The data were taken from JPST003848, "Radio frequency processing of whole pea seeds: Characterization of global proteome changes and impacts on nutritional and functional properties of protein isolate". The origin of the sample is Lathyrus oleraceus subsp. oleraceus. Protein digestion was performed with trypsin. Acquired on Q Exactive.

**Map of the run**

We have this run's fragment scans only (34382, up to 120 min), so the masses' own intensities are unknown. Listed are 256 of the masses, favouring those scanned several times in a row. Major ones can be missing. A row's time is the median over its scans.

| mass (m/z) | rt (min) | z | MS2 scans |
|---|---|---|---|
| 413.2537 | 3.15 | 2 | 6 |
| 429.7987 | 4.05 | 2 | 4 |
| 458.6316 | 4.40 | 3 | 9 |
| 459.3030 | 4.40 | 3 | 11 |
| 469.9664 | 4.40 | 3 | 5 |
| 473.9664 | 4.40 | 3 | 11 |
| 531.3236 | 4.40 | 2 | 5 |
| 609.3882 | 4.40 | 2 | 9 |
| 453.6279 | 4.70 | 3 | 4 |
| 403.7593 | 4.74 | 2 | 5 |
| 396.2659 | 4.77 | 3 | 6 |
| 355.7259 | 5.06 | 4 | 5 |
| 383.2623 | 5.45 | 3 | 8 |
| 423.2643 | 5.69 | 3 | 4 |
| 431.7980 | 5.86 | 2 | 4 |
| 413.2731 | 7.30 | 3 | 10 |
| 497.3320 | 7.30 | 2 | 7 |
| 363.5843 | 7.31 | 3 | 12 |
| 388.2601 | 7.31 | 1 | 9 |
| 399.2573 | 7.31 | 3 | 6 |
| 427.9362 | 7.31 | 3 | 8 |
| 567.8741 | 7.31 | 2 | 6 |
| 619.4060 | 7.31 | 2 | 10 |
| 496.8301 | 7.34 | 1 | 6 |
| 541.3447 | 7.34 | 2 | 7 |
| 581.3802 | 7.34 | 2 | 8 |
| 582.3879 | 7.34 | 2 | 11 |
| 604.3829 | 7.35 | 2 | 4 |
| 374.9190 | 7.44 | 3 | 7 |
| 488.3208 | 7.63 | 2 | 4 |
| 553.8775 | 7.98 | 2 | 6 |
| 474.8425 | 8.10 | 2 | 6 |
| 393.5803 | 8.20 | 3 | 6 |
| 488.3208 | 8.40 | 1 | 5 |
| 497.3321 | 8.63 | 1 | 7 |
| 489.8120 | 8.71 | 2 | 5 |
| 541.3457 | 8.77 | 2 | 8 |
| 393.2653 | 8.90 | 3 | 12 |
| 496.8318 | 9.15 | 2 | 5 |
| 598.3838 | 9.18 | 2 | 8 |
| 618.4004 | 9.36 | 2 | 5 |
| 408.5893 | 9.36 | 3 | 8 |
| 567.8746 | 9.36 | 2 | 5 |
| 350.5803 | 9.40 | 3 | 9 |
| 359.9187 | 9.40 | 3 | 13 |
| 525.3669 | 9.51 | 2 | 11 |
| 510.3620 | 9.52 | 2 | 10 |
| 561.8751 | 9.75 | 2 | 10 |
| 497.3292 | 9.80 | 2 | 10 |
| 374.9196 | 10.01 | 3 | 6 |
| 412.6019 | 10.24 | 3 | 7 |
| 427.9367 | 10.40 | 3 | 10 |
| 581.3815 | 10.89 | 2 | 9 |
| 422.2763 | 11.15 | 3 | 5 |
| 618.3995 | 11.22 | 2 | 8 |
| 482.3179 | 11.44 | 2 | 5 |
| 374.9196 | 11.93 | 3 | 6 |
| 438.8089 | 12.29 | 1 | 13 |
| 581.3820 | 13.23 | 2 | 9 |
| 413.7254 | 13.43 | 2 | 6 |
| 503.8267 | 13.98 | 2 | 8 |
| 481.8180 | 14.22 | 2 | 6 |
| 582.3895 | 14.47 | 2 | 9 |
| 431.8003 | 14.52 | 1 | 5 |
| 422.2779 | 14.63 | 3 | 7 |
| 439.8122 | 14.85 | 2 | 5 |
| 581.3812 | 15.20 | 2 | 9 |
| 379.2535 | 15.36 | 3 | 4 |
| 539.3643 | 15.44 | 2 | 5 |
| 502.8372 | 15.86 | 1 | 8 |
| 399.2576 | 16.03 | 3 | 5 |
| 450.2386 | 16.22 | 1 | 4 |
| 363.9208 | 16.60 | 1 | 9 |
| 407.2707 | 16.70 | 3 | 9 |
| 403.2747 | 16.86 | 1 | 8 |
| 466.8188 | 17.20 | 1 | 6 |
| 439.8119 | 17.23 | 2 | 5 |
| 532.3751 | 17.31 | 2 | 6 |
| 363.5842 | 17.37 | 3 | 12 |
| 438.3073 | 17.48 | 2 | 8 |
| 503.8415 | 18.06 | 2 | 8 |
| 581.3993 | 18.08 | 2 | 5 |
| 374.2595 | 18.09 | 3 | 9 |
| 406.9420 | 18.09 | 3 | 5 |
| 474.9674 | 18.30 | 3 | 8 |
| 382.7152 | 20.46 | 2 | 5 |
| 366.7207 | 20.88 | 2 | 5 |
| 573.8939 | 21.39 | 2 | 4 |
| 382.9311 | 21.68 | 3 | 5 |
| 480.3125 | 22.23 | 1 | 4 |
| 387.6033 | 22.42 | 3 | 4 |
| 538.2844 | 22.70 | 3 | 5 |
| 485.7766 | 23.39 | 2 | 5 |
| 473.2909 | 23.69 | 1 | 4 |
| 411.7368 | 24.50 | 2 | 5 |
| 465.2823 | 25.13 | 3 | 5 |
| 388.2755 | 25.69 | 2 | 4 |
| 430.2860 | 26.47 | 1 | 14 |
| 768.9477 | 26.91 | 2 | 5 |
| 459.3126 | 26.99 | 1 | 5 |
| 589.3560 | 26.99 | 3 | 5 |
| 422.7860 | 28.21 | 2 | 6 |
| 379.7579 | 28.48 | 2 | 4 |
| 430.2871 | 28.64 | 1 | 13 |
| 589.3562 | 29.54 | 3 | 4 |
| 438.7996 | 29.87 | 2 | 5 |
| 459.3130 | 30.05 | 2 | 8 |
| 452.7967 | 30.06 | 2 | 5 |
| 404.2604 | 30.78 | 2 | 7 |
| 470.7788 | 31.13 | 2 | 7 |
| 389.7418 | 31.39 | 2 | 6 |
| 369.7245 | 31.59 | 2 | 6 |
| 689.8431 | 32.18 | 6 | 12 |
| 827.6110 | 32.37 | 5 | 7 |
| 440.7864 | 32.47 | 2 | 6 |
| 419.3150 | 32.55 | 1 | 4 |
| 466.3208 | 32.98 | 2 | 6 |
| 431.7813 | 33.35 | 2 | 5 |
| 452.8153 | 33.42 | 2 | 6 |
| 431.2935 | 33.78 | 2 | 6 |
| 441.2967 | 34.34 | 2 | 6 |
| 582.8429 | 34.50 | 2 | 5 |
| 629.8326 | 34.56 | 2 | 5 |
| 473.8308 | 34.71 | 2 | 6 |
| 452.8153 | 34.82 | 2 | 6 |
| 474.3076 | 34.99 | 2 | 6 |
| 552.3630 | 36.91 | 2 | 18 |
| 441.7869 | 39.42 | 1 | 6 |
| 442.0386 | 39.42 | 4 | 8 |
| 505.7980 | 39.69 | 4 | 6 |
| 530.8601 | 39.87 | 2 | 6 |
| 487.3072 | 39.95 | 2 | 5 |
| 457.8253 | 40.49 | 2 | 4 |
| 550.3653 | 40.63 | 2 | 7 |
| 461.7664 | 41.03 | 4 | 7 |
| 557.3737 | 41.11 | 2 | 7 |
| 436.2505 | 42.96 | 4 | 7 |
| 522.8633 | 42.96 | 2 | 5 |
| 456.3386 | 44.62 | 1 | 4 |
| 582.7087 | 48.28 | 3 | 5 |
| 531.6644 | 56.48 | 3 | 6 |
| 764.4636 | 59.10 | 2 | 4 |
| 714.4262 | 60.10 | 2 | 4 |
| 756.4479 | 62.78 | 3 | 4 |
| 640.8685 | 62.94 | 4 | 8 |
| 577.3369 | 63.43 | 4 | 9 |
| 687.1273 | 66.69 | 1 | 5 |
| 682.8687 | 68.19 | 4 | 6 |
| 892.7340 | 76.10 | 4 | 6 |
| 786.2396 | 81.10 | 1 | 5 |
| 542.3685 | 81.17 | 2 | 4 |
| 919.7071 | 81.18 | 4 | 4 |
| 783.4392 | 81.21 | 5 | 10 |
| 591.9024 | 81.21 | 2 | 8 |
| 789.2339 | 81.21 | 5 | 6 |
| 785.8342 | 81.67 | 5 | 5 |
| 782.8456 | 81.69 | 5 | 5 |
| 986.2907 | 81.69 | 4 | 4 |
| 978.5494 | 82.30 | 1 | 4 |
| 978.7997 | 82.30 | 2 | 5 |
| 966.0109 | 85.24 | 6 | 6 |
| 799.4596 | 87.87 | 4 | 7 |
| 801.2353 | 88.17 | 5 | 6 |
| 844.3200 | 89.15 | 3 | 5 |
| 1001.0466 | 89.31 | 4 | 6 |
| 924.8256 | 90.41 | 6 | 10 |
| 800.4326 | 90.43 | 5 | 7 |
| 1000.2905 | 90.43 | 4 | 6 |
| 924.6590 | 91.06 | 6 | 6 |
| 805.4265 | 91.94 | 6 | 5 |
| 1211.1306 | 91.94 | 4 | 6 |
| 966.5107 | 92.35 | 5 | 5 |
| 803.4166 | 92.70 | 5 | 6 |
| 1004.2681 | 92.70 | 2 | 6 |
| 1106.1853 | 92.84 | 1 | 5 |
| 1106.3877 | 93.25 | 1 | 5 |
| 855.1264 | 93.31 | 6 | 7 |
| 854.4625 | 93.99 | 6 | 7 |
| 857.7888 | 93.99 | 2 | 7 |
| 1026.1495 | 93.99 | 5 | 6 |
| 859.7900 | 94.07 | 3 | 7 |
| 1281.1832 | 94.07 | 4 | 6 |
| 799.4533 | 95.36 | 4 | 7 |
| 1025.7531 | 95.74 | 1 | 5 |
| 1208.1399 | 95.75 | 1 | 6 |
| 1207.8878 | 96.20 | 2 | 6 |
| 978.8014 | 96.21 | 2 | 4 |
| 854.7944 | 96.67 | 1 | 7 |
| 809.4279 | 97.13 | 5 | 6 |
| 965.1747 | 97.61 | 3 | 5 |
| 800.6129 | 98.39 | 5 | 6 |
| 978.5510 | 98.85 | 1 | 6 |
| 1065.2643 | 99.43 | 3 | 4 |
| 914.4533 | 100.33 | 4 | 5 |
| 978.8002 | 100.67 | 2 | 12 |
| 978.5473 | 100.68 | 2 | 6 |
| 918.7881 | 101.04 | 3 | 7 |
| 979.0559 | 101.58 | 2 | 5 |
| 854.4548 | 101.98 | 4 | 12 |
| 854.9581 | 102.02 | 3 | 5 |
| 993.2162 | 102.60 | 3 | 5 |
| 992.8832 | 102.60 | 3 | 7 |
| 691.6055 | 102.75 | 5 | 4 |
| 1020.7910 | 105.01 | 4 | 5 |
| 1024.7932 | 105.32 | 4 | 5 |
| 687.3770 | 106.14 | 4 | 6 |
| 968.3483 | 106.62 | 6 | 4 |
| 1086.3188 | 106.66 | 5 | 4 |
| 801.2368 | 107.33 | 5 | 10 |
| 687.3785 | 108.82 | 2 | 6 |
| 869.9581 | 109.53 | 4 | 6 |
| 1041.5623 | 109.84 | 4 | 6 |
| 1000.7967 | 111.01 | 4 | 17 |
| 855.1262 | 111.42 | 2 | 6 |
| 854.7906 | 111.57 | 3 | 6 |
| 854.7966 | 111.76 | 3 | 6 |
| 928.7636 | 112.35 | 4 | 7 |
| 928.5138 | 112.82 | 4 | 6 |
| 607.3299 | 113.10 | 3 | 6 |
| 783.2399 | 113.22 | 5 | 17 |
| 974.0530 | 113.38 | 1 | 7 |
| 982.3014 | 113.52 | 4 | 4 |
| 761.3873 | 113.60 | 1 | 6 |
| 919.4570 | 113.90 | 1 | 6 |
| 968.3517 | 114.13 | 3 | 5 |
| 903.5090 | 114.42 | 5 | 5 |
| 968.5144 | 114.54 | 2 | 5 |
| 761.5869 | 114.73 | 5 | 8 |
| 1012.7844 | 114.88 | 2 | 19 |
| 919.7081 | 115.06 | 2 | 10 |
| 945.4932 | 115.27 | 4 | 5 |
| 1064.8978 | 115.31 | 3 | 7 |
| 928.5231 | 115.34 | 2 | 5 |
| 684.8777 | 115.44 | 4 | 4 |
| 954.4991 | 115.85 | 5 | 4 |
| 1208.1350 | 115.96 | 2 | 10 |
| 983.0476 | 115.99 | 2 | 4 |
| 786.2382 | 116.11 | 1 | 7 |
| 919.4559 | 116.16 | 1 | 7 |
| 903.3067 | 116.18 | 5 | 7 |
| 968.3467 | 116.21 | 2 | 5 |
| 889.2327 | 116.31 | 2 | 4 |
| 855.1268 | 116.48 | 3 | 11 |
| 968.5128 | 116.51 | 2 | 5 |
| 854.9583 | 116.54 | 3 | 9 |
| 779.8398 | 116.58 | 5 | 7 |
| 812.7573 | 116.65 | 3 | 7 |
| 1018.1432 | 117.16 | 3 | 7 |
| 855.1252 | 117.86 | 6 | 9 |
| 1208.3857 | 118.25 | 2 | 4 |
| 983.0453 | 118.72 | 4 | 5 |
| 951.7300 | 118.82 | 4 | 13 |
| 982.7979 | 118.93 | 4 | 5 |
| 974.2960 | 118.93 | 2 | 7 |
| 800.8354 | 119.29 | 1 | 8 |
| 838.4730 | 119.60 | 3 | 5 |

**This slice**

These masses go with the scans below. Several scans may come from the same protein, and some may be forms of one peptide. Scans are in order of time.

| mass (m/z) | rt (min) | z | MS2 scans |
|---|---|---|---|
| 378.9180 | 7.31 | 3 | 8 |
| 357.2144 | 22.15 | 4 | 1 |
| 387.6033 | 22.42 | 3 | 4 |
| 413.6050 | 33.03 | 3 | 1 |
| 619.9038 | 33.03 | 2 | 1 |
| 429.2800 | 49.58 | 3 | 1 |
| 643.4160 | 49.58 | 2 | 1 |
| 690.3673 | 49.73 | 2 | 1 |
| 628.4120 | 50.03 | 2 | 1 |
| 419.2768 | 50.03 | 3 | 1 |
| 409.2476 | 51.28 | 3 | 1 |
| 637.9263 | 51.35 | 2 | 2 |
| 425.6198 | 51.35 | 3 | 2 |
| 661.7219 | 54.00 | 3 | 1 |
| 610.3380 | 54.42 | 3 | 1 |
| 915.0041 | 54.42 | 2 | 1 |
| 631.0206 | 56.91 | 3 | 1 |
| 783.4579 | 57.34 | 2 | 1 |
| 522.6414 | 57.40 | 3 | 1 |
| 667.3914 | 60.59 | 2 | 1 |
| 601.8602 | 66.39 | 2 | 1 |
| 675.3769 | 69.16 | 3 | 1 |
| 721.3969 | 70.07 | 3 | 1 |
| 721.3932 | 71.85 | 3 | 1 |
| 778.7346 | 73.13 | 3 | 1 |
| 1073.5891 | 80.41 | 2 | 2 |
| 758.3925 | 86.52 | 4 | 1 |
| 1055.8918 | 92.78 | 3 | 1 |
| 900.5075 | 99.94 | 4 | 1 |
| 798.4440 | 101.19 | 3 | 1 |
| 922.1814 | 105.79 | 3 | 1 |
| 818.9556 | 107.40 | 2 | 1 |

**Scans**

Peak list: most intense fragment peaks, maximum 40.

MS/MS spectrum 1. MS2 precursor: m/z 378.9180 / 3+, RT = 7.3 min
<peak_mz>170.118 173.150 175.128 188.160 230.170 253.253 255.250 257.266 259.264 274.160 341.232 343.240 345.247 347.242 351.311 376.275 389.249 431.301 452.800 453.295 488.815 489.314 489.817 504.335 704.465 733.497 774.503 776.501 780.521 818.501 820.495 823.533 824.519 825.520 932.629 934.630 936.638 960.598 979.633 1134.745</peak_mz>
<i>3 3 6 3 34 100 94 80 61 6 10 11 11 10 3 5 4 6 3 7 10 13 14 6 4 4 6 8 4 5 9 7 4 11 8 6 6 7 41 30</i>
Top candidate: unknown

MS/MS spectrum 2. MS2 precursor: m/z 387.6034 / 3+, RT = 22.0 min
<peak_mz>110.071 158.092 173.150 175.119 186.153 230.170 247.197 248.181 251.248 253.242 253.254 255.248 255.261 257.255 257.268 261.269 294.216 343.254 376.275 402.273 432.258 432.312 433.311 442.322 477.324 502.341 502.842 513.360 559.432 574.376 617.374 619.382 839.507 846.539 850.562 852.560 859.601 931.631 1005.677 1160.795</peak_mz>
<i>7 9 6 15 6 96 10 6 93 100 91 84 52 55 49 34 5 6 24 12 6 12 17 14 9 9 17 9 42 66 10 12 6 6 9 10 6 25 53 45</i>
Top candidate: not identified

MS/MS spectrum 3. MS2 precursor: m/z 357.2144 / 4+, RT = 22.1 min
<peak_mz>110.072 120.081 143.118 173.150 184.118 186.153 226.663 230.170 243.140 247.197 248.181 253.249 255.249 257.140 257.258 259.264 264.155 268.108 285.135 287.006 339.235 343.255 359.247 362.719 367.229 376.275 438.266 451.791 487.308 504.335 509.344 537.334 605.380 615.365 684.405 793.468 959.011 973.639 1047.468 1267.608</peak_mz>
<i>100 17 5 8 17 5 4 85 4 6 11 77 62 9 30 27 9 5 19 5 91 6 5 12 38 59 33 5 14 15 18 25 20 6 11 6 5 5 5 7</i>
Top candidate: (tmt)-HAVFHTQK(tmt)
Estimated probability: 99%
Protein: ER membrane protein complex subunit 1 (KIW84_050750, A0A9D4WM46)
Explained peaks: 110.07 is Imm-H; 339.24 is a1; 230.17 is cleaved tag; 376.28 is y1; 367.23 is b1; 438.27 is b2; 537.33 is b3; 605.38 is y3; 285.14 is int FH; 509.34 is a3; 120.08 is Imm-F; 184.12 is b1^2+; 504.34 is y2; 487.31 is y2-NH3; 362.72 is y4-H2O^2+; 684.41 is b4; 257.14 is int FH-CO; 359.25 is y1-NH3

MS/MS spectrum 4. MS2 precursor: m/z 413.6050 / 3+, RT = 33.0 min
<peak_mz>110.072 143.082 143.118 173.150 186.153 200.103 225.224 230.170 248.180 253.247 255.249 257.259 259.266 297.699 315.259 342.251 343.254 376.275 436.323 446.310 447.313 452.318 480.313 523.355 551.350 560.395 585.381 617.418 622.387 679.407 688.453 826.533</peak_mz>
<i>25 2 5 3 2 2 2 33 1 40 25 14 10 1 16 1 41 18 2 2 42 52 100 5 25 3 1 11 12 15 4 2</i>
Top candidate: (tmt)-IHAAGIAK(tmt)
Estimated probability: 99%
Protein: 26S proteasome regulatory subunit S10B B (KIW84_050505, A0A9D4WJW7)
Explained peaks: 480.31 is b2; 452.32 is a2; 447.31 is y2; 343.25 is b1; 230.17 is cleaved tag; 551.35 is b3; 110.07 is Imm-H; 376.28 is y1; 315.26 is a1; 679.41 is b5; 622.39 is b4; 617.42 is y4; 523.36 is a3; 688.45 is y5; 560.40 is y3; 200.10 is int AAG; 143.08 is int AA

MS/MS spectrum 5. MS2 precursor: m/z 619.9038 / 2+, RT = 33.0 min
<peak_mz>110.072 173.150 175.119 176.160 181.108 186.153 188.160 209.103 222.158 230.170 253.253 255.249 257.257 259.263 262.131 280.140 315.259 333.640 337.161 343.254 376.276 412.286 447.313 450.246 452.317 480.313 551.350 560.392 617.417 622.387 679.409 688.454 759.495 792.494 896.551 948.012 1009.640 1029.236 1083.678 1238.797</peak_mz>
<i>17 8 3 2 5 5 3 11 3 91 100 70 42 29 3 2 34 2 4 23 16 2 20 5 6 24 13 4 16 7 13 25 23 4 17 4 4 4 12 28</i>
Same neutral mass as scan 4, at another charge and at about the same time. The peaks in common include that scan's b3, b4, b5, y1, y2, y3, y4 and y5.
Top candidate: (tmt)-IHAAGIAK(tmt)
Estimated probability: 99%
Protein: 26S proteasome regulatory subunit S10B B (KIW84_050505, A0A9D4WJW7)
Explained peaks: 230.17 is cleaved tag; 315.26 is a1; 1238.80 is p; 688.45 is y5; 480.31 is b2; 343.25 is b1; 759.50 is y6; 447.31 is y2; 110.07 is Imm-H; 896.55 is y7; 376.28 is y1; 617.42 is y4; 551.35 is b3; 679.41 is b5; 622.39 is b4; 452.32 is a2; 792.49 is b6; 560.39 is y3; 337.16 is int HAAG; 280.14 is int HAA

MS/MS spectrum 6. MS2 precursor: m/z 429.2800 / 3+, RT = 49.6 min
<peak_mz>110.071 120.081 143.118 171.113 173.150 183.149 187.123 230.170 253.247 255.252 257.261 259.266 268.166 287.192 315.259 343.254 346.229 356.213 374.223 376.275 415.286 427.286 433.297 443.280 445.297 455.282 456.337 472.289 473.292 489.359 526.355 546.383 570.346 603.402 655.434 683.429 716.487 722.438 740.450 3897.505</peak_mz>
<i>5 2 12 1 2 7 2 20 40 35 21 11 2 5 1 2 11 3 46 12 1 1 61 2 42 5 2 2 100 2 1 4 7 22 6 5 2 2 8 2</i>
Top candidate: (tmt)-GSVPIGIGK(tmt)
Estimated probability: 99%
Protein: a variant or close relative of Glucose-1-phosphate adenylyltransferase (KIW84_053106, A0A9D5AFT4)
Explained peaks: 473.29 is b3; 433.30 is y2; 374.22 is b2; 445.30 is a3; 603.40 is y4; 230.17 is cleaved tag; 143.12 is int IG-CO; 376.28 is y1; 346.23 is a2; 740.45 is b6; 570.35 is b4; 655.43 is a5; 455.28 is b3-H2O; 683.43 is b5; 287.19 is b1; 546.38 is y3; 356.21 is b2-H2O; 722.44 is b6-H2O; 268.17 is int PIG; 716.49 is y5; 171.11 is int IG; 415.29 is y2-H2O

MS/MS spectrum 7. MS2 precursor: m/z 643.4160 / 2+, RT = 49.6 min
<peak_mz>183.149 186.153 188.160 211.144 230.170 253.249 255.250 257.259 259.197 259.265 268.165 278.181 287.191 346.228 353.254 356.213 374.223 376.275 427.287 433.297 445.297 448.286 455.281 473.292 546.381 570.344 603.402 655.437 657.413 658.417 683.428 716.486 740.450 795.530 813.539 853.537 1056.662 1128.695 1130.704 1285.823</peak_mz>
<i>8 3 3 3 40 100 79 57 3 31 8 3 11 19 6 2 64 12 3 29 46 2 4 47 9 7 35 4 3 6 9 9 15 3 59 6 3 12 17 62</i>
The same neutral mass as scan 6, in a different charge state and at about the same time. Shared peaks include that scan's b4, b5, b6, y1, y2, y3, y4 and y5.
Top candidate: (tmt)-GSVPIGIGK(tmt)
Estimated probability: 99%
Protein: a variant or close relative of Glucose-1-phosphate adenylyltransferase (KIW84_053106, A0A9D5AFT4)
Explained peaks: 374.22 is b2; 1285.82 is p; 813.54 is y6; 473.29 is b3; 445.30 is a3; 230.17 is cleaved tag; 603.40 is y4; 433.30 is y2; 346.23 is a2; 740.45 is b6; 376.28 is y1; 287.19 is b1; 546.38 is y3; 683.43 is b5; 716.49 is y5; 268.17 is int PIG; 183.15 is int PI-CO; 570.34 is b4; 853.54 is b7; 655.44 is a5; 455.28 is b3-H2O; 211.14 is int PI; 259.20 is a1; 356.21 is b2-H2O

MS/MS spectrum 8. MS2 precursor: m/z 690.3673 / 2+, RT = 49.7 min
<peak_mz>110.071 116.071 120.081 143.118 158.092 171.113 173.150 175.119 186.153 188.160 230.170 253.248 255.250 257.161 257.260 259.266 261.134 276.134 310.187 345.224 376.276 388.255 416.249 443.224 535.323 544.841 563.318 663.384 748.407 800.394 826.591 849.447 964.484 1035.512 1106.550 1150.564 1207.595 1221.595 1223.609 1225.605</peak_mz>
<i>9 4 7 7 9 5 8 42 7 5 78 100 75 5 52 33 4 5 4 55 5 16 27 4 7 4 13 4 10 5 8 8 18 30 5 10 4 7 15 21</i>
Top candidate: (tmt)-WFQGTADAVR
Estimated probability: 99%
Protein: Glucose-1-phosphate adenylyltransferase (KIW84_053106, A0A9D5AFT4)
Explained peaks: 230.17 is cleaved tag; 345.22 is y3; 175.12 is y1; 1035.51 is b7; 416.25 is b1; 964.48 is y9; 388.26 is a1; 563.32 is b2; 158.09 is y1-NH3; 849.45 is b5; 120.08 is Imm-F; 535.32 is a2; 800.39 is y8-NH3; 257.16 is y2-NH3; 1106.55 is b8; 663.38 is a3; 443.22 is y4-NH3

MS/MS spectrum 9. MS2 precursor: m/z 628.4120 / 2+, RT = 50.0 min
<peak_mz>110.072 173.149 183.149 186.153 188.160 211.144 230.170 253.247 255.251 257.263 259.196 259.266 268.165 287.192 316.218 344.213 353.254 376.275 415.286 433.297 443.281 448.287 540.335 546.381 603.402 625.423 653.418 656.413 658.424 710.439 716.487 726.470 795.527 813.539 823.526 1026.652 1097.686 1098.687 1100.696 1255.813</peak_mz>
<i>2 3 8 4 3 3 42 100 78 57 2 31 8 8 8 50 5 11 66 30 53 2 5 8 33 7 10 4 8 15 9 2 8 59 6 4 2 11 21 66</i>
Top candidate: (tmt)-GGVPIGIGK(tmt)
Estimated probability: 99%
Protein: Glucose-1-phosphate adenylyltransferase (KIW84_053106, A0A9D5AFT4)
Explained peaks: 415.29 is a3; 1255.81 is p; 813.54 is y6; 443.28 is b3; 344.21 is b2; 230.17 is cleaved tag; 603.40 is y4; 433.30 is y2; 710.44 is b6; 376.28 is y1; 653.42 is b5; 716.49 is y5; 546.38 is y3; 316.22 is a2; 268.17 is int PIG; 183.15 is int PI-CO; 795.53 is a7; 287.19 is b1; 625.42 is a5; 823.53 is b7; 540.34 is b4; 211.14 is int PI; 259.20 is a1

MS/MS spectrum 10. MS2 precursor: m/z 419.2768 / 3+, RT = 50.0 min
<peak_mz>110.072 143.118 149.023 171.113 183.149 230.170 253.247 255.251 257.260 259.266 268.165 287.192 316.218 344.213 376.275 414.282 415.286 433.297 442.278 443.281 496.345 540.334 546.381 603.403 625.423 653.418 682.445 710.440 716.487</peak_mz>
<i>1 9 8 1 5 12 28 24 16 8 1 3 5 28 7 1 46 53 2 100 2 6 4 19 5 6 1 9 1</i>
Same neutral mass as scan 9, at another charge and at about the same time. The peaks in common include scan 9's b4, b5, b6, y1, y2, y3, y4 and y5.
Top candidate: (tmt)-GGVPIGIGK(tmt)
Estimated probability: 99%
Protein: Glucose-1-phosphate adenylyltransferase (KIW84_053106, A0A9D5AFT4)
Explained peaks: 443.28 is b3; 433.30 is y2; 415.29 is a3; 344.21 is b2; 603.40 is y4; 230.17 is cleaved tag; 143.12 is int IG-CO; 710.44 is b6; 376.28 is y1; 540.33 is b4; 653.42 is b5; 625.42 is a5; 316.22 is a2; 546.38 is y3; 287.19 is b1; 716.49 is y5; 268.17 is int PIG; 171.11 is int IG; 682.45 is a6

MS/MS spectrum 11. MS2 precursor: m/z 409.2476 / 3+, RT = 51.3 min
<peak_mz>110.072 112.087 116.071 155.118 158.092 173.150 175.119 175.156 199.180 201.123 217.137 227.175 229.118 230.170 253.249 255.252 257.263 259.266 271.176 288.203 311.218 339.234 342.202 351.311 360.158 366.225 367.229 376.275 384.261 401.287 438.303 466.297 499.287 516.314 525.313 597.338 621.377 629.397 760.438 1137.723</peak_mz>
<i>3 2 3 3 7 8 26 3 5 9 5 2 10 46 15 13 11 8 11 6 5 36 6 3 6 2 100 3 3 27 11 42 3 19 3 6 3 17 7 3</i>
Top candidate: (tmt)-HVMLDLLR
Estimated probability: 99%
Protein: Glucose-1-phosphate adenylyltransferase (KIW84_053106, A0A9D5AFT4)
Explained peaks: 367.23 is b1; 230.17 is cleaved tag; 466.30 is b2; 339.23 is a1; 401.29 is y3; 175.12 is y1; 516.31 is y4; 629.40 is y5; 271.18 is y2-NH3; 438.30 is a2; 229.12 is int LD; 201.12 is int LD-CO; 158.09 is y1-NH3; 760.44 is y6; 360.16 is int MLD; 342.20 is int LDL; 288.20 is y2; 597.34 is b3; 199.18 is int LL-CO; 384.26 is y3-NH3; 499.29 is y4-NH3; 110.07 is Imm-H; 112.09 is Imm-R-NH3; 227.18 is int LL

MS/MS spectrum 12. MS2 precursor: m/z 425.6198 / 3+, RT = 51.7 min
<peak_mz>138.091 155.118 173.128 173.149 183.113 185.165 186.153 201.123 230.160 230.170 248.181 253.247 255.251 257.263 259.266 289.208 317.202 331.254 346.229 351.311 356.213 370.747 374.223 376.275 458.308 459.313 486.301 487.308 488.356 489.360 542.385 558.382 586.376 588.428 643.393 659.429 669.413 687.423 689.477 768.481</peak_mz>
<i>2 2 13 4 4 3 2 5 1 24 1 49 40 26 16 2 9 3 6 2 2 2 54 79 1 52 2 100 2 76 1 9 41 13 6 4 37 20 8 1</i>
Top candidate: (tmt)-SGIVTVIK(tmt)
Estimated probability: 99%
Protein: Glucose-1-phosphate adenylyltransferase (KIW84_053106, A0A9D5AFT4)
Explained peaks: 487.31 is b3; 376.28 is y1; 489.36 is y2; 374.22 is b2; 459.31 is a3; 586.38 is b4; 669.41 is b5-H2O; 230.17 is cleaved tag; 687.42 is b5; 588.43 is y3; 173.13 is int VT-CO; 317.20 is b1; 558.38 is a4; 689.48 is y4; 346.23 is a2; 201.12 is int VT; 183.11 is int VT-H2O; 659.43 is a5; 289.21 is a1; 356.21 is b2-H2O; 768.48 is b6-H2O

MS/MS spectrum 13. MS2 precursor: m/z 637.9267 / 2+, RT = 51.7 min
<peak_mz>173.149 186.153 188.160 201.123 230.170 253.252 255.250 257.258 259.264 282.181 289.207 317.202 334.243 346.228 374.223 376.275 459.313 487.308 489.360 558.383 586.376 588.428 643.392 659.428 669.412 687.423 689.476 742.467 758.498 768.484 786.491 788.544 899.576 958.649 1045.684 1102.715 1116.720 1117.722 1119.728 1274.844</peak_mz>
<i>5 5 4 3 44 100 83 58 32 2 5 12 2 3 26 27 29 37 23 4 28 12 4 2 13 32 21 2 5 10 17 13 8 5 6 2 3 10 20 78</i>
The same neutral mass as scan 12, in a different charge state and at about the same time. Recurring here: scan 12's b2, b3, b4, b5, y1, y2, y3 and y4.
Top candidate: (tmt)-SGIVTVIK(tmt)
Estimated probability: 99%
Protein: Glucose-1-phosphate adenylyltransferase (KIW84_053106, A0A9D5AFT4)
Explained peaks: 1274.84 is p; 230.17 is cleaved tag; 487.31 is b3; 687.42 is b5; 459.31 is a3; 586.38 is b4; 376.28 is y1; 374.22 is b2; 489.36 is y2; 689.48 is y4; 786.49 is b6; 669.41 is b5-H2O; 788.54 is y5; 588.43 is y3; 317.20 is b1; 768.48 is b6-H2O; 899.58 is b7; 758.50 is a6; 289.21 is a1; 958.65 is y7; 558.38 is a4; 346.23 is a2; 201.12 is int VT; 659.43 is a5

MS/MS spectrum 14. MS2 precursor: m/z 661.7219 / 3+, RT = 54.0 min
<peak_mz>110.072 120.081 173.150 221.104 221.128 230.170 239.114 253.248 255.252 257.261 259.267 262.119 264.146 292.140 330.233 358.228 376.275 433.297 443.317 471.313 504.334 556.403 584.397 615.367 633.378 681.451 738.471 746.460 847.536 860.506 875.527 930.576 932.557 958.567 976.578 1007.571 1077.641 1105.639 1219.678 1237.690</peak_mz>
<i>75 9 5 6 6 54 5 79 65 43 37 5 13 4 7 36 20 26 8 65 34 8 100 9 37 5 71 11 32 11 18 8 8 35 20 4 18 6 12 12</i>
Top candidate: (tmt)-QLLPGHTFNIEAGK(tmt)
Estimated probability: 99%
Protein: Protein TOC75, chloroplastic (TOC75, Q43715)
Explained peaks: 584.40 is b3; 110.07 is Imm-H; 738.47 is b5; 471.31 is b2; 230.17 is cleaved tag; 633.38 is y4; 358.23 is b1; 958.57 is b7-H2O; 504.33 is y3; 847.54 is a6; 433.30 is y2; 976.58 is b7; 376.28 is y1; 875.53 is b6; 1219.68 is b9-H2O; 1237.69 is b9; 746.46 is y5; 860.51 is y6; 615.37 is y4-H2O; 120.08 is Imm-F; 556.40 is a3; 443.32 is a2; 330.23 is a1; 221.10 is int HT-H2O; 1105.64 is b8-H2O; 681.45 is b4; 239.11 is int HT; 262.12 is int FN; 292.14 is int PGH; 1007.57 is y7

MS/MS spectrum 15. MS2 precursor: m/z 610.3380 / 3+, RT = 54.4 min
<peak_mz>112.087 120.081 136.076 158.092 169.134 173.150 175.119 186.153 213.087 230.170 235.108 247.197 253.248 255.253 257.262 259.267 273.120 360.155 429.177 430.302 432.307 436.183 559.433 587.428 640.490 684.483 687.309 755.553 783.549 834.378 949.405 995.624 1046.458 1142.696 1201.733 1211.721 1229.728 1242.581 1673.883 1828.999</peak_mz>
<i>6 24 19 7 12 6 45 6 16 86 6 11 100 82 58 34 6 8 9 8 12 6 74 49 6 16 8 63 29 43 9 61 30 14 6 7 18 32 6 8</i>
Top candidate: (tmt)-K(tmt)PVPDFSFYDR
Estimated probability: 99%
Protein: Glucose-1-phosphate adenylyltransferase (KIW84_053106, A0A9D5AFT4)
Explained peaks: 230.17 is cleaved tag; 559.43 is a1; 755.55 is a3; 995.62 is b5; 587.43 is b1; 175.12 is y1; 834.38 is y6; 1242.58 is y10; 1046.46 is y8; 783.55 is b3; 120.08 is Imm-F; 136.08 is Imm-Y; 1229.73 is b7; 684.48 is b2; 213.09 is int PD; 1142.70 is b6; 949.41 is y7; 1829.00 is p; 360.16 is int PDF; 687.31 is y5; 1211.72 is b7-H2O; 158.09 is y1-NH3; 436.18 is y3-NH3; 235.11 is int FS; 1201.73 is a7; 112.09 is Imm-R-NH3; 273.12 is y2-NH3

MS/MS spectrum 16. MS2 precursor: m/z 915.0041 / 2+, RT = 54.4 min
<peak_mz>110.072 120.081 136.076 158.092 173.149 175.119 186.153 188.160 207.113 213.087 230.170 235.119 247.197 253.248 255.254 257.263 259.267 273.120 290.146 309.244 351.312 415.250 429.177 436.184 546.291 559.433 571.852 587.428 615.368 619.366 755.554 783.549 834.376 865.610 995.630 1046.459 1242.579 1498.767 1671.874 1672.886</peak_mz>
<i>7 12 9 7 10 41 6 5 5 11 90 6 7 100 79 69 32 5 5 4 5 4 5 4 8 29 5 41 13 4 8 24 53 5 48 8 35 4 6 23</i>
The same neutral mass as scan 15, at another charge and at about the same time. Recurring here: that scan's b1, b3, b5, y1, y6, y8 and y10.
Top candidate: (tmt)-K(tmt)PVPDFSFYDR
Estimated probability: 99%
Protein: Glucose-1-phosphate adenylyltransferase (KIW84_053106, A0A9D5AFT4)
Explained peaks: 230.17 is cleaved tag; 834.38 is y6; 995.63 is b5; 175.12 is y1; 587.43 is b1; 1242.58 is y10; 559.43 is a1; 783.55 is b3; 615.37 is b7^2+; 120.08 is Imm-F; 213.09 is int PD; 136.08 is Imm-Y; 1046.46 is y8; 755.55 is a3; 158.09 is y1-NH3; 571.85 is b6^2+; 273.12 is y2-NH3; 290.15 is y2; 436.18 is y3-NH3

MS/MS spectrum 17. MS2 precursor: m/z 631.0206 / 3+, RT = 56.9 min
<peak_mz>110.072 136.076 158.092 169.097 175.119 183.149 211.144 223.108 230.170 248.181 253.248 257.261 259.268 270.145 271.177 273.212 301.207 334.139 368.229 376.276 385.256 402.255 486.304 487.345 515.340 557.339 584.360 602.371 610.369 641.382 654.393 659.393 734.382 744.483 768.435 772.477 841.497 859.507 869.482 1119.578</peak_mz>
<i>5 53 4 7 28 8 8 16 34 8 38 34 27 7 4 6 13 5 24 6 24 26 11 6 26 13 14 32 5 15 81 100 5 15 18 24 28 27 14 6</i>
Top candidate: (tmt)-ATLSGISYTNPATPLR
Estimated probability: 99%
Protein: Monocopper oxidase-like protein sku5 (KIW84_042154, A0A9D4XCA5)
Explained peaks: 659.39 is b5; 654.39 is y6; 136.08 is Imm-Y; 230.17 is cleaved tag; 602.37 is b4; 841.50 is b7-H2O; 175.12 is y1; 859.51 is b7; 515.34 is b3; 402.26 is b2; 385.26 is y3; 772.48 is b6; 368.23 is y3-NH3; 768.44 is y7; 744.48 is a6; 641.38 is b5-H2O; 584.36 is b4-H2O; 869.48 is y8; 557.34 is y5; 301.21 is b1; 486.30 is y4; 211.14 is int PL; 183.15 is int PL-CO; 169.10 is int PA; 270.15 is int PAT; 1119.58 is y10; 273.21 is a1; 487.35 is a3; 158.09 is y1-NH3; 271.18 is y2-NH3

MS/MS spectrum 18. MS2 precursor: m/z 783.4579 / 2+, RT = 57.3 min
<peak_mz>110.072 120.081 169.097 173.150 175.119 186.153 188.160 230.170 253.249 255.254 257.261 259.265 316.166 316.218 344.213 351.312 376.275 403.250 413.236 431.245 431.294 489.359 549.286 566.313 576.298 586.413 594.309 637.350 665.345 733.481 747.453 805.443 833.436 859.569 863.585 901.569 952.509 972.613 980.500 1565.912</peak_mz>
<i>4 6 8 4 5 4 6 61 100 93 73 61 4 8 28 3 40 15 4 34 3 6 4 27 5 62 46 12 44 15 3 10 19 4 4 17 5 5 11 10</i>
Top candidate: (tmt)-NSYAPAFPLK(tmt)
Estimated probability: 99%
Protein: Oxidoreductase glyr1 (KIW84_045388, A0A9D5AX55)
Explained peaks: 586.41 is y3; 230.17 is cleaved tag; 594.31 is b3; 665.35 is b4; 376.28 is y1; 431.25 is b2; 344.21 is b1; 566.31 is a3; 833.44 is b6; 901.57 is y6; 403.25 is a2; 733.48 is y4; 637.35 is a4; 980.50 is b7; 805.44 is a6; 1565.91 is p; 169.10 is int AP; 316.22 is a1; 489.36 is y2; 120.08 is Imm-F; 972.61 is y7; 576.30 is b3-H2O; 952.51 is a7; 413.24 is b2-H2O; 316.17 is int PAF

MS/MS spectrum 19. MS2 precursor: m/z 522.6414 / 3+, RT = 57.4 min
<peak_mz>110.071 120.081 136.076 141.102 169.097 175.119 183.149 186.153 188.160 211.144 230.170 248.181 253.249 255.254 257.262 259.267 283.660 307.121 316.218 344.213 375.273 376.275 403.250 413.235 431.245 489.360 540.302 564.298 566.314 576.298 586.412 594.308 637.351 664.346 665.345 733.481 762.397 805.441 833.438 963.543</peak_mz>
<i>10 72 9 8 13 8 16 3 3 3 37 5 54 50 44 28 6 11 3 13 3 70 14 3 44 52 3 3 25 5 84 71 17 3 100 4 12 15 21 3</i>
The same neutral mass as scan 18, at another charge and at about the same time. Shared peaks include scan 18's b2, b3, b4, b6, y1, y2, y3 and y4.
Top candidate: (tmt)-NSYAPAFPLK(tmt)
Estimated probability: 99%
Protein: Oxidoreductase glyr1 (KIW84_045388, A0A9D5AX55)
Explained peaks: 665.35 is b4; 586.41 is y3; 120.08 is Imm-F; 594.31 is b3; 376.28 is y1; 489.36 is y2; 431.25 is b2; 230.17 is cleaved tag; 566.31 is a3; 833.44 is b6; 637.35 is a4; 183.15 is int PL-CO; 805.44 is a6; 403.25 is a2; 169.10 is int AP; 344.21 is b1; 762.40 is b5; 136.08 is Imm-Y; 141.10 is int AP-CO; 576.30 is b3-H2O; 733.48 is y4; 316.22 is a1; 211.14 is int PL; 413.24 is b2-H2O

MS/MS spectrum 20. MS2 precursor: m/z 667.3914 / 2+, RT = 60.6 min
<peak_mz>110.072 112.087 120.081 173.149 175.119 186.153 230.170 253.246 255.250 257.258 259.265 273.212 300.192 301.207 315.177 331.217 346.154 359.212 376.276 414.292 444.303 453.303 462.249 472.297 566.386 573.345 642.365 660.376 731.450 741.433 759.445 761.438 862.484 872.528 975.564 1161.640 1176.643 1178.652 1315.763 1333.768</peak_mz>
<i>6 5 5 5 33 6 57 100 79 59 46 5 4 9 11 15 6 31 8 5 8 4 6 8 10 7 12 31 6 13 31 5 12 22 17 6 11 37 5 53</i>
Top candidate: (tmt)-EITSVLVGMR
Estimated probability: 99%
Protein: NADP-dependent oxidoreductase domain-containing protein (KIW84_072694, A0A9D4ZWC9)
Explained peaks: 230.17 is cleaved tag; 1333.77 is p; 175.12 is y1; 660.38 is b4; 759.45 is b5; 359.21 is b1; 872.53 is b6; 975.56 is y9; 331.22 is a1; 741.43 is b5-H2O; 862.48 is y8; 642.37 is b4-H2O; 444.30 is a2; 472.30 is b2; 573.35 is b3; 731.45 is a5; 346.15 is y3-NH3; 462.25 is y4; 761.44 is y7; 112.09 is Imm-R-NH3; 300.19 is int SVL

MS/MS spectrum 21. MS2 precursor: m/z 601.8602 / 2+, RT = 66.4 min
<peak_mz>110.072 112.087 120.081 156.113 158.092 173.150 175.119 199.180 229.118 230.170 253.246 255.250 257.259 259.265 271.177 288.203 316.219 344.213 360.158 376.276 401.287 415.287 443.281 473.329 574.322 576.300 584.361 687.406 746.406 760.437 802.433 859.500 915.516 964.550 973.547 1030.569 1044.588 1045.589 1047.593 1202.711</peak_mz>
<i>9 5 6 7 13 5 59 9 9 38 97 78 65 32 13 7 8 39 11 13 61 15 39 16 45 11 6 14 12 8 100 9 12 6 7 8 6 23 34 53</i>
Top candidate: (tmt)-NVMLDLLR
Estimated probability: 99%
Protein: a variant or close relative of Glucose-1-phosphate adenylyltransferase (KIW84_053106, A0A9D5AFT4)
Explained peaks: 802.43 is b5; 401.29 is y3; 175.12 is y1; 1202.71 is p; 574.32 is b3; 443.28 is b2; 344.21 is b1; 230.17 is cleaved tag; 415.29 is a2; 687.41 is b4; 271.18 is y2-NH3; 158.09 is y1-NH3; 915.52 is b6; 360.16 is int MLD; 859.50 is y7; 229.12 is int LD; 316.22 is a1; 760.44 is y6; 288.20 is y2; 112.09 is Imm-R-NH3

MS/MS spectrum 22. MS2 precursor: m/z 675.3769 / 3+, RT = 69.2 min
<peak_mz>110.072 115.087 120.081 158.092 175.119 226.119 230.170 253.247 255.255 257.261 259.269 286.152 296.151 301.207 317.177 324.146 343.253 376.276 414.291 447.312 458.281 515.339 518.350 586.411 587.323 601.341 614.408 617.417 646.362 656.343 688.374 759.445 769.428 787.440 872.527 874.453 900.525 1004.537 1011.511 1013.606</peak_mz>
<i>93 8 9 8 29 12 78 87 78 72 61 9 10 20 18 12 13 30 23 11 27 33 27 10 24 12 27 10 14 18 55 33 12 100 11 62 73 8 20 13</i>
Top candidate: (tmt)-LDESLLIHWSGIQQR
Estimated probability: 99%
Protein: Monocopper oxidase-like protein sku5 (KIW84_042154, A0A9D4XCA5)
Explained peaks: 787.44 is b5; 110.07 is Imm-H; 230.17 is cleaved tag; 900.53 is b6; 874.45 is y7; 688.37 is y6; 759.45 is a5; 175.12 is y1; 458.28 is b2; 587.32 is b3; 1011.51 is y8; 656.34 is b4-H2O; 1013.61 is b7; 343.25 is b1; 324.15 is int HW; 601.34 is y5; 769.43 is b5-H2O; 872.53 is a6; 296.15 is int HW-CO; 286.15 is y2-NH3; 158.09 is y1-NH3

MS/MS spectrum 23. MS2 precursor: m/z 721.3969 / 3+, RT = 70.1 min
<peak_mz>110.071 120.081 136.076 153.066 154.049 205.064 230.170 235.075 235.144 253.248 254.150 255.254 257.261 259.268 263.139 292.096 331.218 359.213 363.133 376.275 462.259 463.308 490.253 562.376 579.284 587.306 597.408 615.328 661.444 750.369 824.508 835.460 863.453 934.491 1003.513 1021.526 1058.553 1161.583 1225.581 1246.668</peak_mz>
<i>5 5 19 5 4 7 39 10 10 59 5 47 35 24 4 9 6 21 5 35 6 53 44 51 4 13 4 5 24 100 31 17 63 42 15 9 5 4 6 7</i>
Top candidate: (tmt)-EMPYIASM(ox)GIYVVSK(tmt)
Estimated probability: 99%
Protein: Glucose-1-phosphate adenylyltransferase (KIW84_053106, A0A9D5AFT4)
Explained peaks: 750.37 is b4; 863.45 is b5; 463.31 is y2; 562.38 is y3; 490.25 is b2; 934.49 is b6; 230.17 is cleaved tag; 376.28 is y1; 824.51 is y5; 661.44 is y4; 359.21 is b1; 136.08 is Imm-Y; 835.46 is a5; 1003.51 is b7-H2O; 587.31 is b3; 235.14 is int YV-CO; 235.08 is int SM(ox); 1021.53 is b7; 292.10 is int SM(ox)G; 205.06 is int M(ox)G; 1225.58 is b9; 331.22 is a1; 462.26 is a2; 363.13 is int ASM(ox)G; 1161.58 is b9-CH4SO; 263.14 is int YV

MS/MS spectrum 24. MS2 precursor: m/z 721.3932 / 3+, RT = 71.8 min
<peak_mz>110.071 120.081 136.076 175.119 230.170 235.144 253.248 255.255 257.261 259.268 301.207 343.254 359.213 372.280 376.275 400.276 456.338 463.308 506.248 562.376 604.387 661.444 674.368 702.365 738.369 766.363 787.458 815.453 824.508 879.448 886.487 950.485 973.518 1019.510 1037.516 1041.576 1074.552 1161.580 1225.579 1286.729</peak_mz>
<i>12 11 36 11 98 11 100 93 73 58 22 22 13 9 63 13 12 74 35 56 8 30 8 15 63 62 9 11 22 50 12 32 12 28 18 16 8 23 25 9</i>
The same precursor as scan 23, but 2 min later. A modification may sit on another residue here, which would move the fragments between the two sites. Recurring here: scan 23's b1, b9, y1, y2, y3, y4 and y5.
Top candidate: (tmt)-EM(ox)PYIASMGIYVVSK(tmt)
Estimated probability: 99%
Protein: Glucose-1-phosphate adenylyltransferase (KIW84_053106, A0A9D5AFT4)
Explained peaks: 230.17 is cleaved tag; 463.31 is y2; 376.28 is y1; 738.37 is a4; 766.36 is b4; 562.38 is y3; 879.45 is b5; 136.08 is Imm-Y; 506.25 is b2; 950.49 is b6; 661.44 is y4; 1019.51 is b7-H2O; 1225.58 is b9; 1161.58 is b9-CH4SO; 824.51 is y5; 1037.52 is b7; 702.37 is b4-CH4SO; 359.21 is b1; 973.52 is b7-CH4SO; 886.49 is b6-CH4SO; 815.45 is b5-CH4SO

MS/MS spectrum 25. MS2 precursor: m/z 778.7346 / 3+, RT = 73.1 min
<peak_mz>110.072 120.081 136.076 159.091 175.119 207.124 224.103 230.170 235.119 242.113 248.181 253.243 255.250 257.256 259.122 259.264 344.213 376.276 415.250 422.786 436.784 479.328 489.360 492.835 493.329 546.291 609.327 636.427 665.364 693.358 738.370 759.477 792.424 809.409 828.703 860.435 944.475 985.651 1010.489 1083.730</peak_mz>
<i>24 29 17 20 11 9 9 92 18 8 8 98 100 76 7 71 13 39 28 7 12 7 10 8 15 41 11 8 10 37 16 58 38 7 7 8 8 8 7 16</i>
Top candidate: (tmt)-TMFEASNQSASEWFIK(tmt)
Estimated probability: 90%
Protein: Protein HEAT-STRESS-ASSOCIATED 32 (KIW84_072741, A0A9D4ZXX5)
Explained peaks: 230.17 is cleaved tag; 376.28 is y1; 120.08 is Imm-F; 159.09 is Imm-W; 738.37 is b4; 609.33 is b3; 489.36 is y2; 636.43 is y3; 809.41 is b5; 1010.49 is b7

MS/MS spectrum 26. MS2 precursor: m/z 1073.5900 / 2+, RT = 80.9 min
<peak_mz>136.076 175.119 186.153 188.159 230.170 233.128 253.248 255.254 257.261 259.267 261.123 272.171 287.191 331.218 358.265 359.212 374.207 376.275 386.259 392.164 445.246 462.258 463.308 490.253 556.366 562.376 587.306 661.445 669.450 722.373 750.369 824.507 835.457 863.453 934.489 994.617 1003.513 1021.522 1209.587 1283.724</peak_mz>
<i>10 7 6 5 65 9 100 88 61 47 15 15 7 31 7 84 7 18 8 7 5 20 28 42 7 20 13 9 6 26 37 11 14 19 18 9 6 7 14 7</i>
Relative to scan 24, the neutral mass is about 15.99 Da lighter. Recurring here: that scan's b1, y1, y2, y3, y4 and y5. Moved by the same mass: scan 24's b2 to 490.25, b4 to 750.37, b5 to 863.45, b6 to 934.49, b7 to 1021.52.
Top candidate: (tmt)-EMPYIASMGIYVVSK(tmt)
Estimated probability: 99%
Protein: Glucose-1-phosphate adenylyltransferase (KIW84_053106, A0A9D5AFT4)
Explained peaks: 359.21 is b1; 230.17 is cleaved tag; 490.25 is b2; 750.37 is b4; 331.22 is a1; 463.31 is y2; 722.37 is a4; 462.26 is a2; 562.38 is y3; 863.45 is b5; 376.28 is y1; 934.49 is b6; 261.12 is int PY; 835.46 is a5; 1209.59 is b9; 587.31 is b3; 824.51 is y5; 136.08 is Imm-Y; 661.45 is y4; 994.62 is y7; 233.13 is int PY-CO; 358.27 is y1-H2O; 374.21 is int PYI; 1283.72 is y10; 1021.52 is b7; 392.16 is int MPY; 1003.51 is b7-H2O; 445.25 is int PYIA

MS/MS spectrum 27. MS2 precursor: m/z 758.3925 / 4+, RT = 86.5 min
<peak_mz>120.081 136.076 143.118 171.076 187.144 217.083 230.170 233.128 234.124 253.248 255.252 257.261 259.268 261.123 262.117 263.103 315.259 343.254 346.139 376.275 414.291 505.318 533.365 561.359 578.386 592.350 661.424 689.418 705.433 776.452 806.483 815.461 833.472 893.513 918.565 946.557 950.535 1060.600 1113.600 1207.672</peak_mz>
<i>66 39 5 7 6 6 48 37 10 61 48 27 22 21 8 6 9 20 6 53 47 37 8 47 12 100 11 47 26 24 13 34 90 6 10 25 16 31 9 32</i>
Top candidate: (tmt)-LAFQSGINFFDTSPYYGSTLSEK(tmt)
Estimated probability: 99%
Protein: NADP-dependent oxidoreductase domain-containing protein (KIW84_072694, A0A9D4ZWC9)
Explained peaks: 592.35 is y3; 833.47 is b6; 120.08 is Imm-F; 376.28 is y1; 230.17 is cleaved tag; 414.29 is b2; 689.42 is b4; 561.36 is b3; 136.08 is Imm-Y; 505.32 is y2; 233.13 is int PY-CO; 815.46 is b6-H2O; 1207.67 is b9; 1060.60 is b8; 705.43 is y4; 946.56 is b7; 776.45 is b5; 261.12 is int PY; 343.25 is b1; 950.54 is y7; 806.48 is y5; 661.42 is a4; 918.57 is a7; 234.12 is int NF-CO; 315.26 is a1; 1113.60 is y8; 533.37 is a3; 262.12 is int NF; 263.10 is int FD; 217.08 is int DT; 893.51 is y6

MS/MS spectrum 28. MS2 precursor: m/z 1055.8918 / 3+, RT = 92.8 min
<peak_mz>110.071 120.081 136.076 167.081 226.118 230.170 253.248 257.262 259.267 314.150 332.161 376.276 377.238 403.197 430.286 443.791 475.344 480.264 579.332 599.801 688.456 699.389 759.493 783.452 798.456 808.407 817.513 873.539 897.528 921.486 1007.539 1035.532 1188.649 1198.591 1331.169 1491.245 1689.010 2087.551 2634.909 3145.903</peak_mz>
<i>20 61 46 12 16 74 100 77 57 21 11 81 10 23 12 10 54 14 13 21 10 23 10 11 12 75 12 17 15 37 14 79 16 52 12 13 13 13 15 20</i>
Top candidate: (tmt)-YSVNDLNYPSFAVVFDTMGGANVVK(tmt)
Estimated probability: 90%
Protein: Subtilisin-like protease SBT1.7 (KIW84_042552, A0A9D4XD04)
Explained peaks: 376.28 is y1; 1035.53 is b7; 808.41 is b5; 230.17 is cleaved tag; 120.08 is Imm-F; 475.34 is y2; 1198.59 is b8; 136.08 is Imm-Y; 921.49 is b6; 403.20 is int PSFA; 314.15 is int PSF-H2O; 873.54 is y7; 480.26 is b2; 1007.54 is a7; 579.33 is b3; 332.16 is int PSF; 688.46 is y4; 759.49 is y5

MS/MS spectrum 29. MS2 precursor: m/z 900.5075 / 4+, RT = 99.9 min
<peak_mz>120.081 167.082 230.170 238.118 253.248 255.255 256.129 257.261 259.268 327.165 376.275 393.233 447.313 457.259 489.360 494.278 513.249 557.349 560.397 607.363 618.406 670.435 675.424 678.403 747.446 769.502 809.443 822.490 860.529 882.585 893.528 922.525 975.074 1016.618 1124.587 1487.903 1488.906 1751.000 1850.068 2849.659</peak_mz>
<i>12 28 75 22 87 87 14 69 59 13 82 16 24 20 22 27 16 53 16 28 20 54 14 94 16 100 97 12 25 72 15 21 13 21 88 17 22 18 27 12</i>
Top candidate: (tmt)-YTIAMLSDPSAALSVVFDK(tmt)DGVLEEIK(tmt)
Estimated probability: 99%
Protein: Oxidoreductase glyr1 (KIW84_045388, A0A9D5AX55)
Explained peaks: 809.44 is b5; 678.40 is b4; 1124.59 is b8; 376.28 is y1; 230.17 is cleaved tag; 607.36 is b3; 494.28 is b2; 1850.07 is y12; 860.53 is y5; 1488.91 is y9; 489.36 is y2; 238.12 is int PSA-H2O; 922.53 is b6; 1016.62 is y7; 618.41 is y3; 1751.00 is y11; 747.45 is y4; 393.23 is b1; 256.13 is int PSA; 975.07 is y13^2+; 327.17 is int PSAA; 120.08 is Imm-F

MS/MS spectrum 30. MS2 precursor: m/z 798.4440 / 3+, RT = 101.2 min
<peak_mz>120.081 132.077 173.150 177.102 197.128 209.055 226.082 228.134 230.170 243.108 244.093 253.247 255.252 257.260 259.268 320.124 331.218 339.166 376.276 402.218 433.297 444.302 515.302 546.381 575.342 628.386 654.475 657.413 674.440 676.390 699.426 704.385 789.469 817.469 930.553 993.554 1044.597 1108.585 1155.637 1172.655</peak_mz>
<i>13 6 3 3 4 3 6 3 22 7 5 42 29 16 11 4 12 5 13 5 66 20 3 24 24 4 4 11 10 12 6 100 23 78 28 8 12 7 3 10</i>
Top candidate: (tmt)-TLMELLNQLDGFDQLGK(tmt)
Estimated probability: 99%
Protein: 26S proteasome regulatory subunit S10B B (KIW84_050505, A0A9D4WJW7)
Explained peaks: 704.39 is b4; 817.47 is b5; 433.30 is y2; 930.55 is b6; 546.38 is y3; 575.34 is b3; 789.47 is y5; 230.17 is cleaved tag; 444.30 is b2; 120.08 is Imm-F; 376.28 is y1; 331.22 is b1; 676.39 is a4; 1044.60 is b7; 657.41 is y4-NH3; 674.44 is y4; 1172.66 is b8; 993.55 is y7; 243.11 is int NQ; 1108.59 is y8; 244.09 is int DQ; 320.12 is int DGF; 228.13 is int LN; 1155.64 is b8-NH3

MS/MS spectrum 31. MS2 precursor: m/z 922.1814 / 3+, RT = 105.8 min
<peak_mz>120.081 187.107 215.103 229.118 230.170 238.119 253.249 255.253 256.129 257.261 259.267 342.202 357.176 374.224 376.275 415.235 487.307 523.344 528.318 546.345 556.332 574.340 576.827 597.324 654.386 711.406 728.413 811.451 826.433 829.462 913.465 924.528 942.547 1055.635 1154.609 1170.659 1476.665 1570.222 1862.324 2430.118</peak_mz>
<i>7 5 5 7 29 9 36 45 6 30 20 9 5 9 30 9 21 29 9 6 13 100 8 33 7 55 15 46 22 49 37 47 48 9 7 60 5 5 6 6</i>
Top candidate: (tmt)-SGLSPGTLLDVLDLGAISN(deam)GMFK(tmt)
Estimated probability: 99%
Protein: Oxidoreductase glyr1 (KIW84_045388, A0A9D5AX55)
Explained peaks: 574.34 is b4; 1170.66 is b10; 711.41 is y4; 829.46 is b7; 942.55 is b8; 924.53 is b8-H2O; 811.45 is b7-H2O; 913.47 is y6; 597.32 is int PGTLLD; 376.28 is y1; 523.34 is y2; 230.17 is cleaved tag; 826.43 is y5; 487.31 is b3; 728.41 is b6; 556.33 is b4-H2O; 238.12 is int PGT-H2O; 342.20 is int LLD; 374.22 is b2; 1055.64 is b9; 120.08 is Imm-F; 654.39 is y3; 229.12 is int LD; 1154.61 is y9; 256.13 is int PGT; 546.35 is a4; 187.11 is int DV-CO; 215.10 is int DV; 357.18 is int DLGA

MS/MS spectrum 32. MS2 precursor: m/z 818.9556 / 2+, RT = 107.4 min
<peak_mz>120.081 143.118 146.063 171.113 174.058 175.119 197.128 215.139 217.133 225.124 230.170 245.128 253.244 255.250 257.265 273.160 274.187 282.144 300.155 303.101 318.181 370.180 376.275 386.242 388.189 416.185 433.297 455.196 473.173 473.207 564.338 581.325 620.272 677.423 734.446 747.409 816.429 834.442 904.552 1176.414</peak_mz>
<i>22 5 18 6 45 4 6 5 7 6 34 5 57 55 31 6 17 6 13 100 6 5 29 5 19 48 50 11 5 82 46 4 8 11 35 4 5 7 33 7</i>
Top candidate: (ac)-MEIGFLGLGIMGK(tmt)
Estimated probability: 99%
Protein: Oxidoreductase glyr1 (KIW84_045388, A0A9D5AX55)
Explained peaks: 303.10 is b2; 473.21 is b4; 433.30 is y2; 416.19 is b3; 564.34 is y3; 174.06 is b1; 734.45 is y5; 230.17 is cleaved tag; 904.55 is y7; 376.28 is y1; 120.08 is Imm-F; 388.19 is a3; 146.06 is a1; 300.16 is int EIG; 677.42 is y4; 455.20 is b4-H2O; 620.27 is b5; 171.11 is int IG; 318.18 is int IGF; 282.14 is int EIG-H2O; 143.12 is int IG-CO

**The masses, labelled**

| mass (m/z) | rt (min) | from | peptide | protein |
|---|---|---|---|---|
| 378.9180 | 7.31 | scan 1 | unknown | - |
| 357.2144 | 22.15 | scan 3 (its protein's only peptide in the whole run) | (tmt)-HAVFHTQK(tmt) | ER membrane protein complex subunit 1 (A0A9D4WM46) (rests on one peptide) |
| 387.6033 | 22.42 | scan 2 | unknown | - |
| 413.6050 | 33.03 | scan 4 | (tmt)-IHAAGIAK(tmt) | 26S proteasome regulatory subunit S10B B (A0A9D4WJW7) |
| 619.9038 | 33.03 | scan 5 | (tmt)-IHAAGIAK(tmt) | 26S proteasome regulatory subunit S10B B (A0A9D4WJW7) |
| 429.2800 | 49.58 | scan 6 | (tmt)-GSVPIGIGK(tmt) | a variant or close relative of Glucose-1-phosphate adenylyltransferase (A0A9D5AFT4) |
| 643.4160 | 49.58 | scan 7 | (tmt)-GSVPIGIGK(tmt) | a variant or close relative of Glucose-1-phosphate adenylyltransferase (A0A9D5AFT4) |
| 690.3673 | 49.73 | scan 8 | (tmt)-WFQGTADAVR | Glucose-1-phosphate adenylyltransferase (A0A9D5AFT4) |
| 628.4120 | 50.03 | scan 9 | (tmt)-GGVPIGIGK(tmt) | Glucose-1-phosphate adenylyltransferase (A0A9D5AFT4) |
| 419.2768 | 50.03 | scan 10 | (tmt)-GGVPIGIGK(tmt) | Glucose-1-phosphate adenylyltransferase (A0A9D5AFT4) |
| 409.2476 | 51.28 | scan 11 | (tmt)-HVMLDLLR | Glucose-1-phosphate adenylyltransferase (A0A9D5AFT4) |
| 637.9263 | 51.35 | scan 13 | (tmt)-SGIVTVIK(tmt) | Glucose-1-phosphate adenylyltransferase (A0A9D5AFT4) |
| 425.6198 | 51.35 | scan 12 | (tmt)-SGIVTVIK(tmt) | Glucose-1-phosphate adenylyltransferase (A0A9D5AFT4) |
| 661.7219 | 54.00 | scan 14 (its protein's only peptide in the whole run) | (tmt)-QLLPGHTFNIEAGK(tmt) | TOC75 (rests on one peptide) |
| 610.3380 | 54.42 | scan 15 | (tmt)-K(tmt)PVPDFSFYDR | Glucose-1-phosphate adenylyltransferase (A0A9D5AFT4) |
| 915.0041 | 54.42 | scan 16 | (tmt)-K(tmt)PVPDFSFYDR | Glucose-1-phosphate adenylyltransferase (A0A9D5AFT4) |
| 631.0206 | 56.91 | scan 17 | (tmt)-ATLSGISYTNPATPLR | Monocopper oxidase-like protein sku5 (A0A9D4XCA5) |
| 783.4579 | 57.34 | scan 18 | (tmt)-NSYAPAFPLK(tmt) | Oxidoreductase glyr1 (A0A9D5AX55) |
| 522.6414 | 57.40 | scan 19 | (tmt)-NSYAPAFPLK(tmt) | Oxidoreductase glyr1 (A0A9D5AX55) |
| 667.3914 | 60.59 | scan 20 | (tmt)-EITSVLVGMR | NADP-dependent oxidoreductase domain-containing protein (A0A9D4ZWC9) |
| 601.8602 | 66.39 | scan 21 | (tmt)-NVMLDLLR | a variant or close relative of Glucose-1-phosphate adenylyltransferase (A0A9D5AFT4) |
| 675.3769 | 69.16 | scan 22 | (tmt)-LDESLLIHWSGIQQR | Monocopper oxidase-like protein sku5 (A0A9D4XCA5) |
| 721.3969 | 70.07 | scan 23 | (tmt)-EMPYIASM(ox)GIYVVSK(tmt) | Glucose-1-phosphate adenylyltransferase (A0A9D5AFT4) |
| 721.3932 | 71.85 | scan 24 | (tmt)-EM(ox)PYIASMGIYVVSK(tmt) | Glucose-1-phosphate adenylyltransferase (A0A9D5AFT4) |
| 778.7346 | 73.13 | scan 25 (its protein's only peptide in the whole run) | (tmt)-TMFEASNQSASEWFIK(tmt) | Protein HEAT-STRESS-ASSOCIATED 32 (A0A9D4ZXX5) (rests on one peptide) |
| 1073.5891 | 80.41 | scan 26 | (tmt)-EMPYIASMGIYVVSK(tmt) | Glucose-1-phosphate adenylyltransferase (A0A9D5AFT4) |
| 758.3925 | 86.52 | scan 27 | (tmt)-LAFQSGINFFDTSPYYGSTLSEK(tmt) | NADP-dependent oxidoreductase domain-containing protein (A0A9D4ZWC9) |
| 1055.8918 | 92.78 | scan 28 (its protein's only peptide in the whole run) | (tmt)-YSVNDLNYPSFAVVFDTMGGANVVK(tmt) | Subtilisin-like protease SBT1.7 (A0A9D4XD04) (rests on one peptide) |
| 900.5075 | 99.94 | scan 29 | (tmt)-YTIAMLSDPSAALSVVFDK(tmt)DGVLEEIK(tmt) | Oxidoreductase glyr1 (A0A9D5AX55) |
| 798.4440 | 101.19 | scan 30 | (tmt)-TLMELLNQLDGFDQLGK(tmt) | 26S proteasome regulatory subunit S10B B (A0A9D4WJW7) |
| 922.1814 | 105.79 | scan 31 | (tmt)-SGLSPGTLLDVLDLGAISN(deam)GMFK(tmt) | Oxidoreductase glyr1 (A0A9D5AX55) |
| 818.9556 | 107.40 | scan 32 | (ac)-MEIGFLGLGIMGK(tmt) | Oxidoreductase glyr1 (A0A9D5AX55) |

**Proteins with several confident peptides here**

- Scans 4, 5 and 30: 2 peptides of 26S proteasome regulatory subunit S10B B (KIW84_050505, A0A9D4WJW7). These scans cover residues 261-277 and 320-327 of its 398 residues.
- Scans 6, 7, 8, 9, 10, 11, 12, 13, 15, 16, 21, 23, 24 and 26: 8 peptides of Glucose-1-phosphate adenylyltransferase (KIW84_053106, A0A9D5AFT4) or of its close relatives.
- Scans 17 and 22: 2 peptides of Monocopper oxidase-like protein sku5 (KIW84_042154, A0A9D4XCA5). These scans cover residues 78-92 and 388-403 of its 593 residues.
- Scans 18, 19, 29, 31 and 32: 4 peptides of Oxidoreductase glyr1 (KIW84_045388, A0A9D5AX55). These scans cover residues 1-13, 59-85, 193-215 and 224-233 of its 284 residues.
- Scans 20 and 27: 2 peptides of NADP-dependent oxidoreductase domain-containing protein (KIW84_072694, A0A9D4ZWC9). These scans cover residues 44-66 and 263-272 of its 317 residues.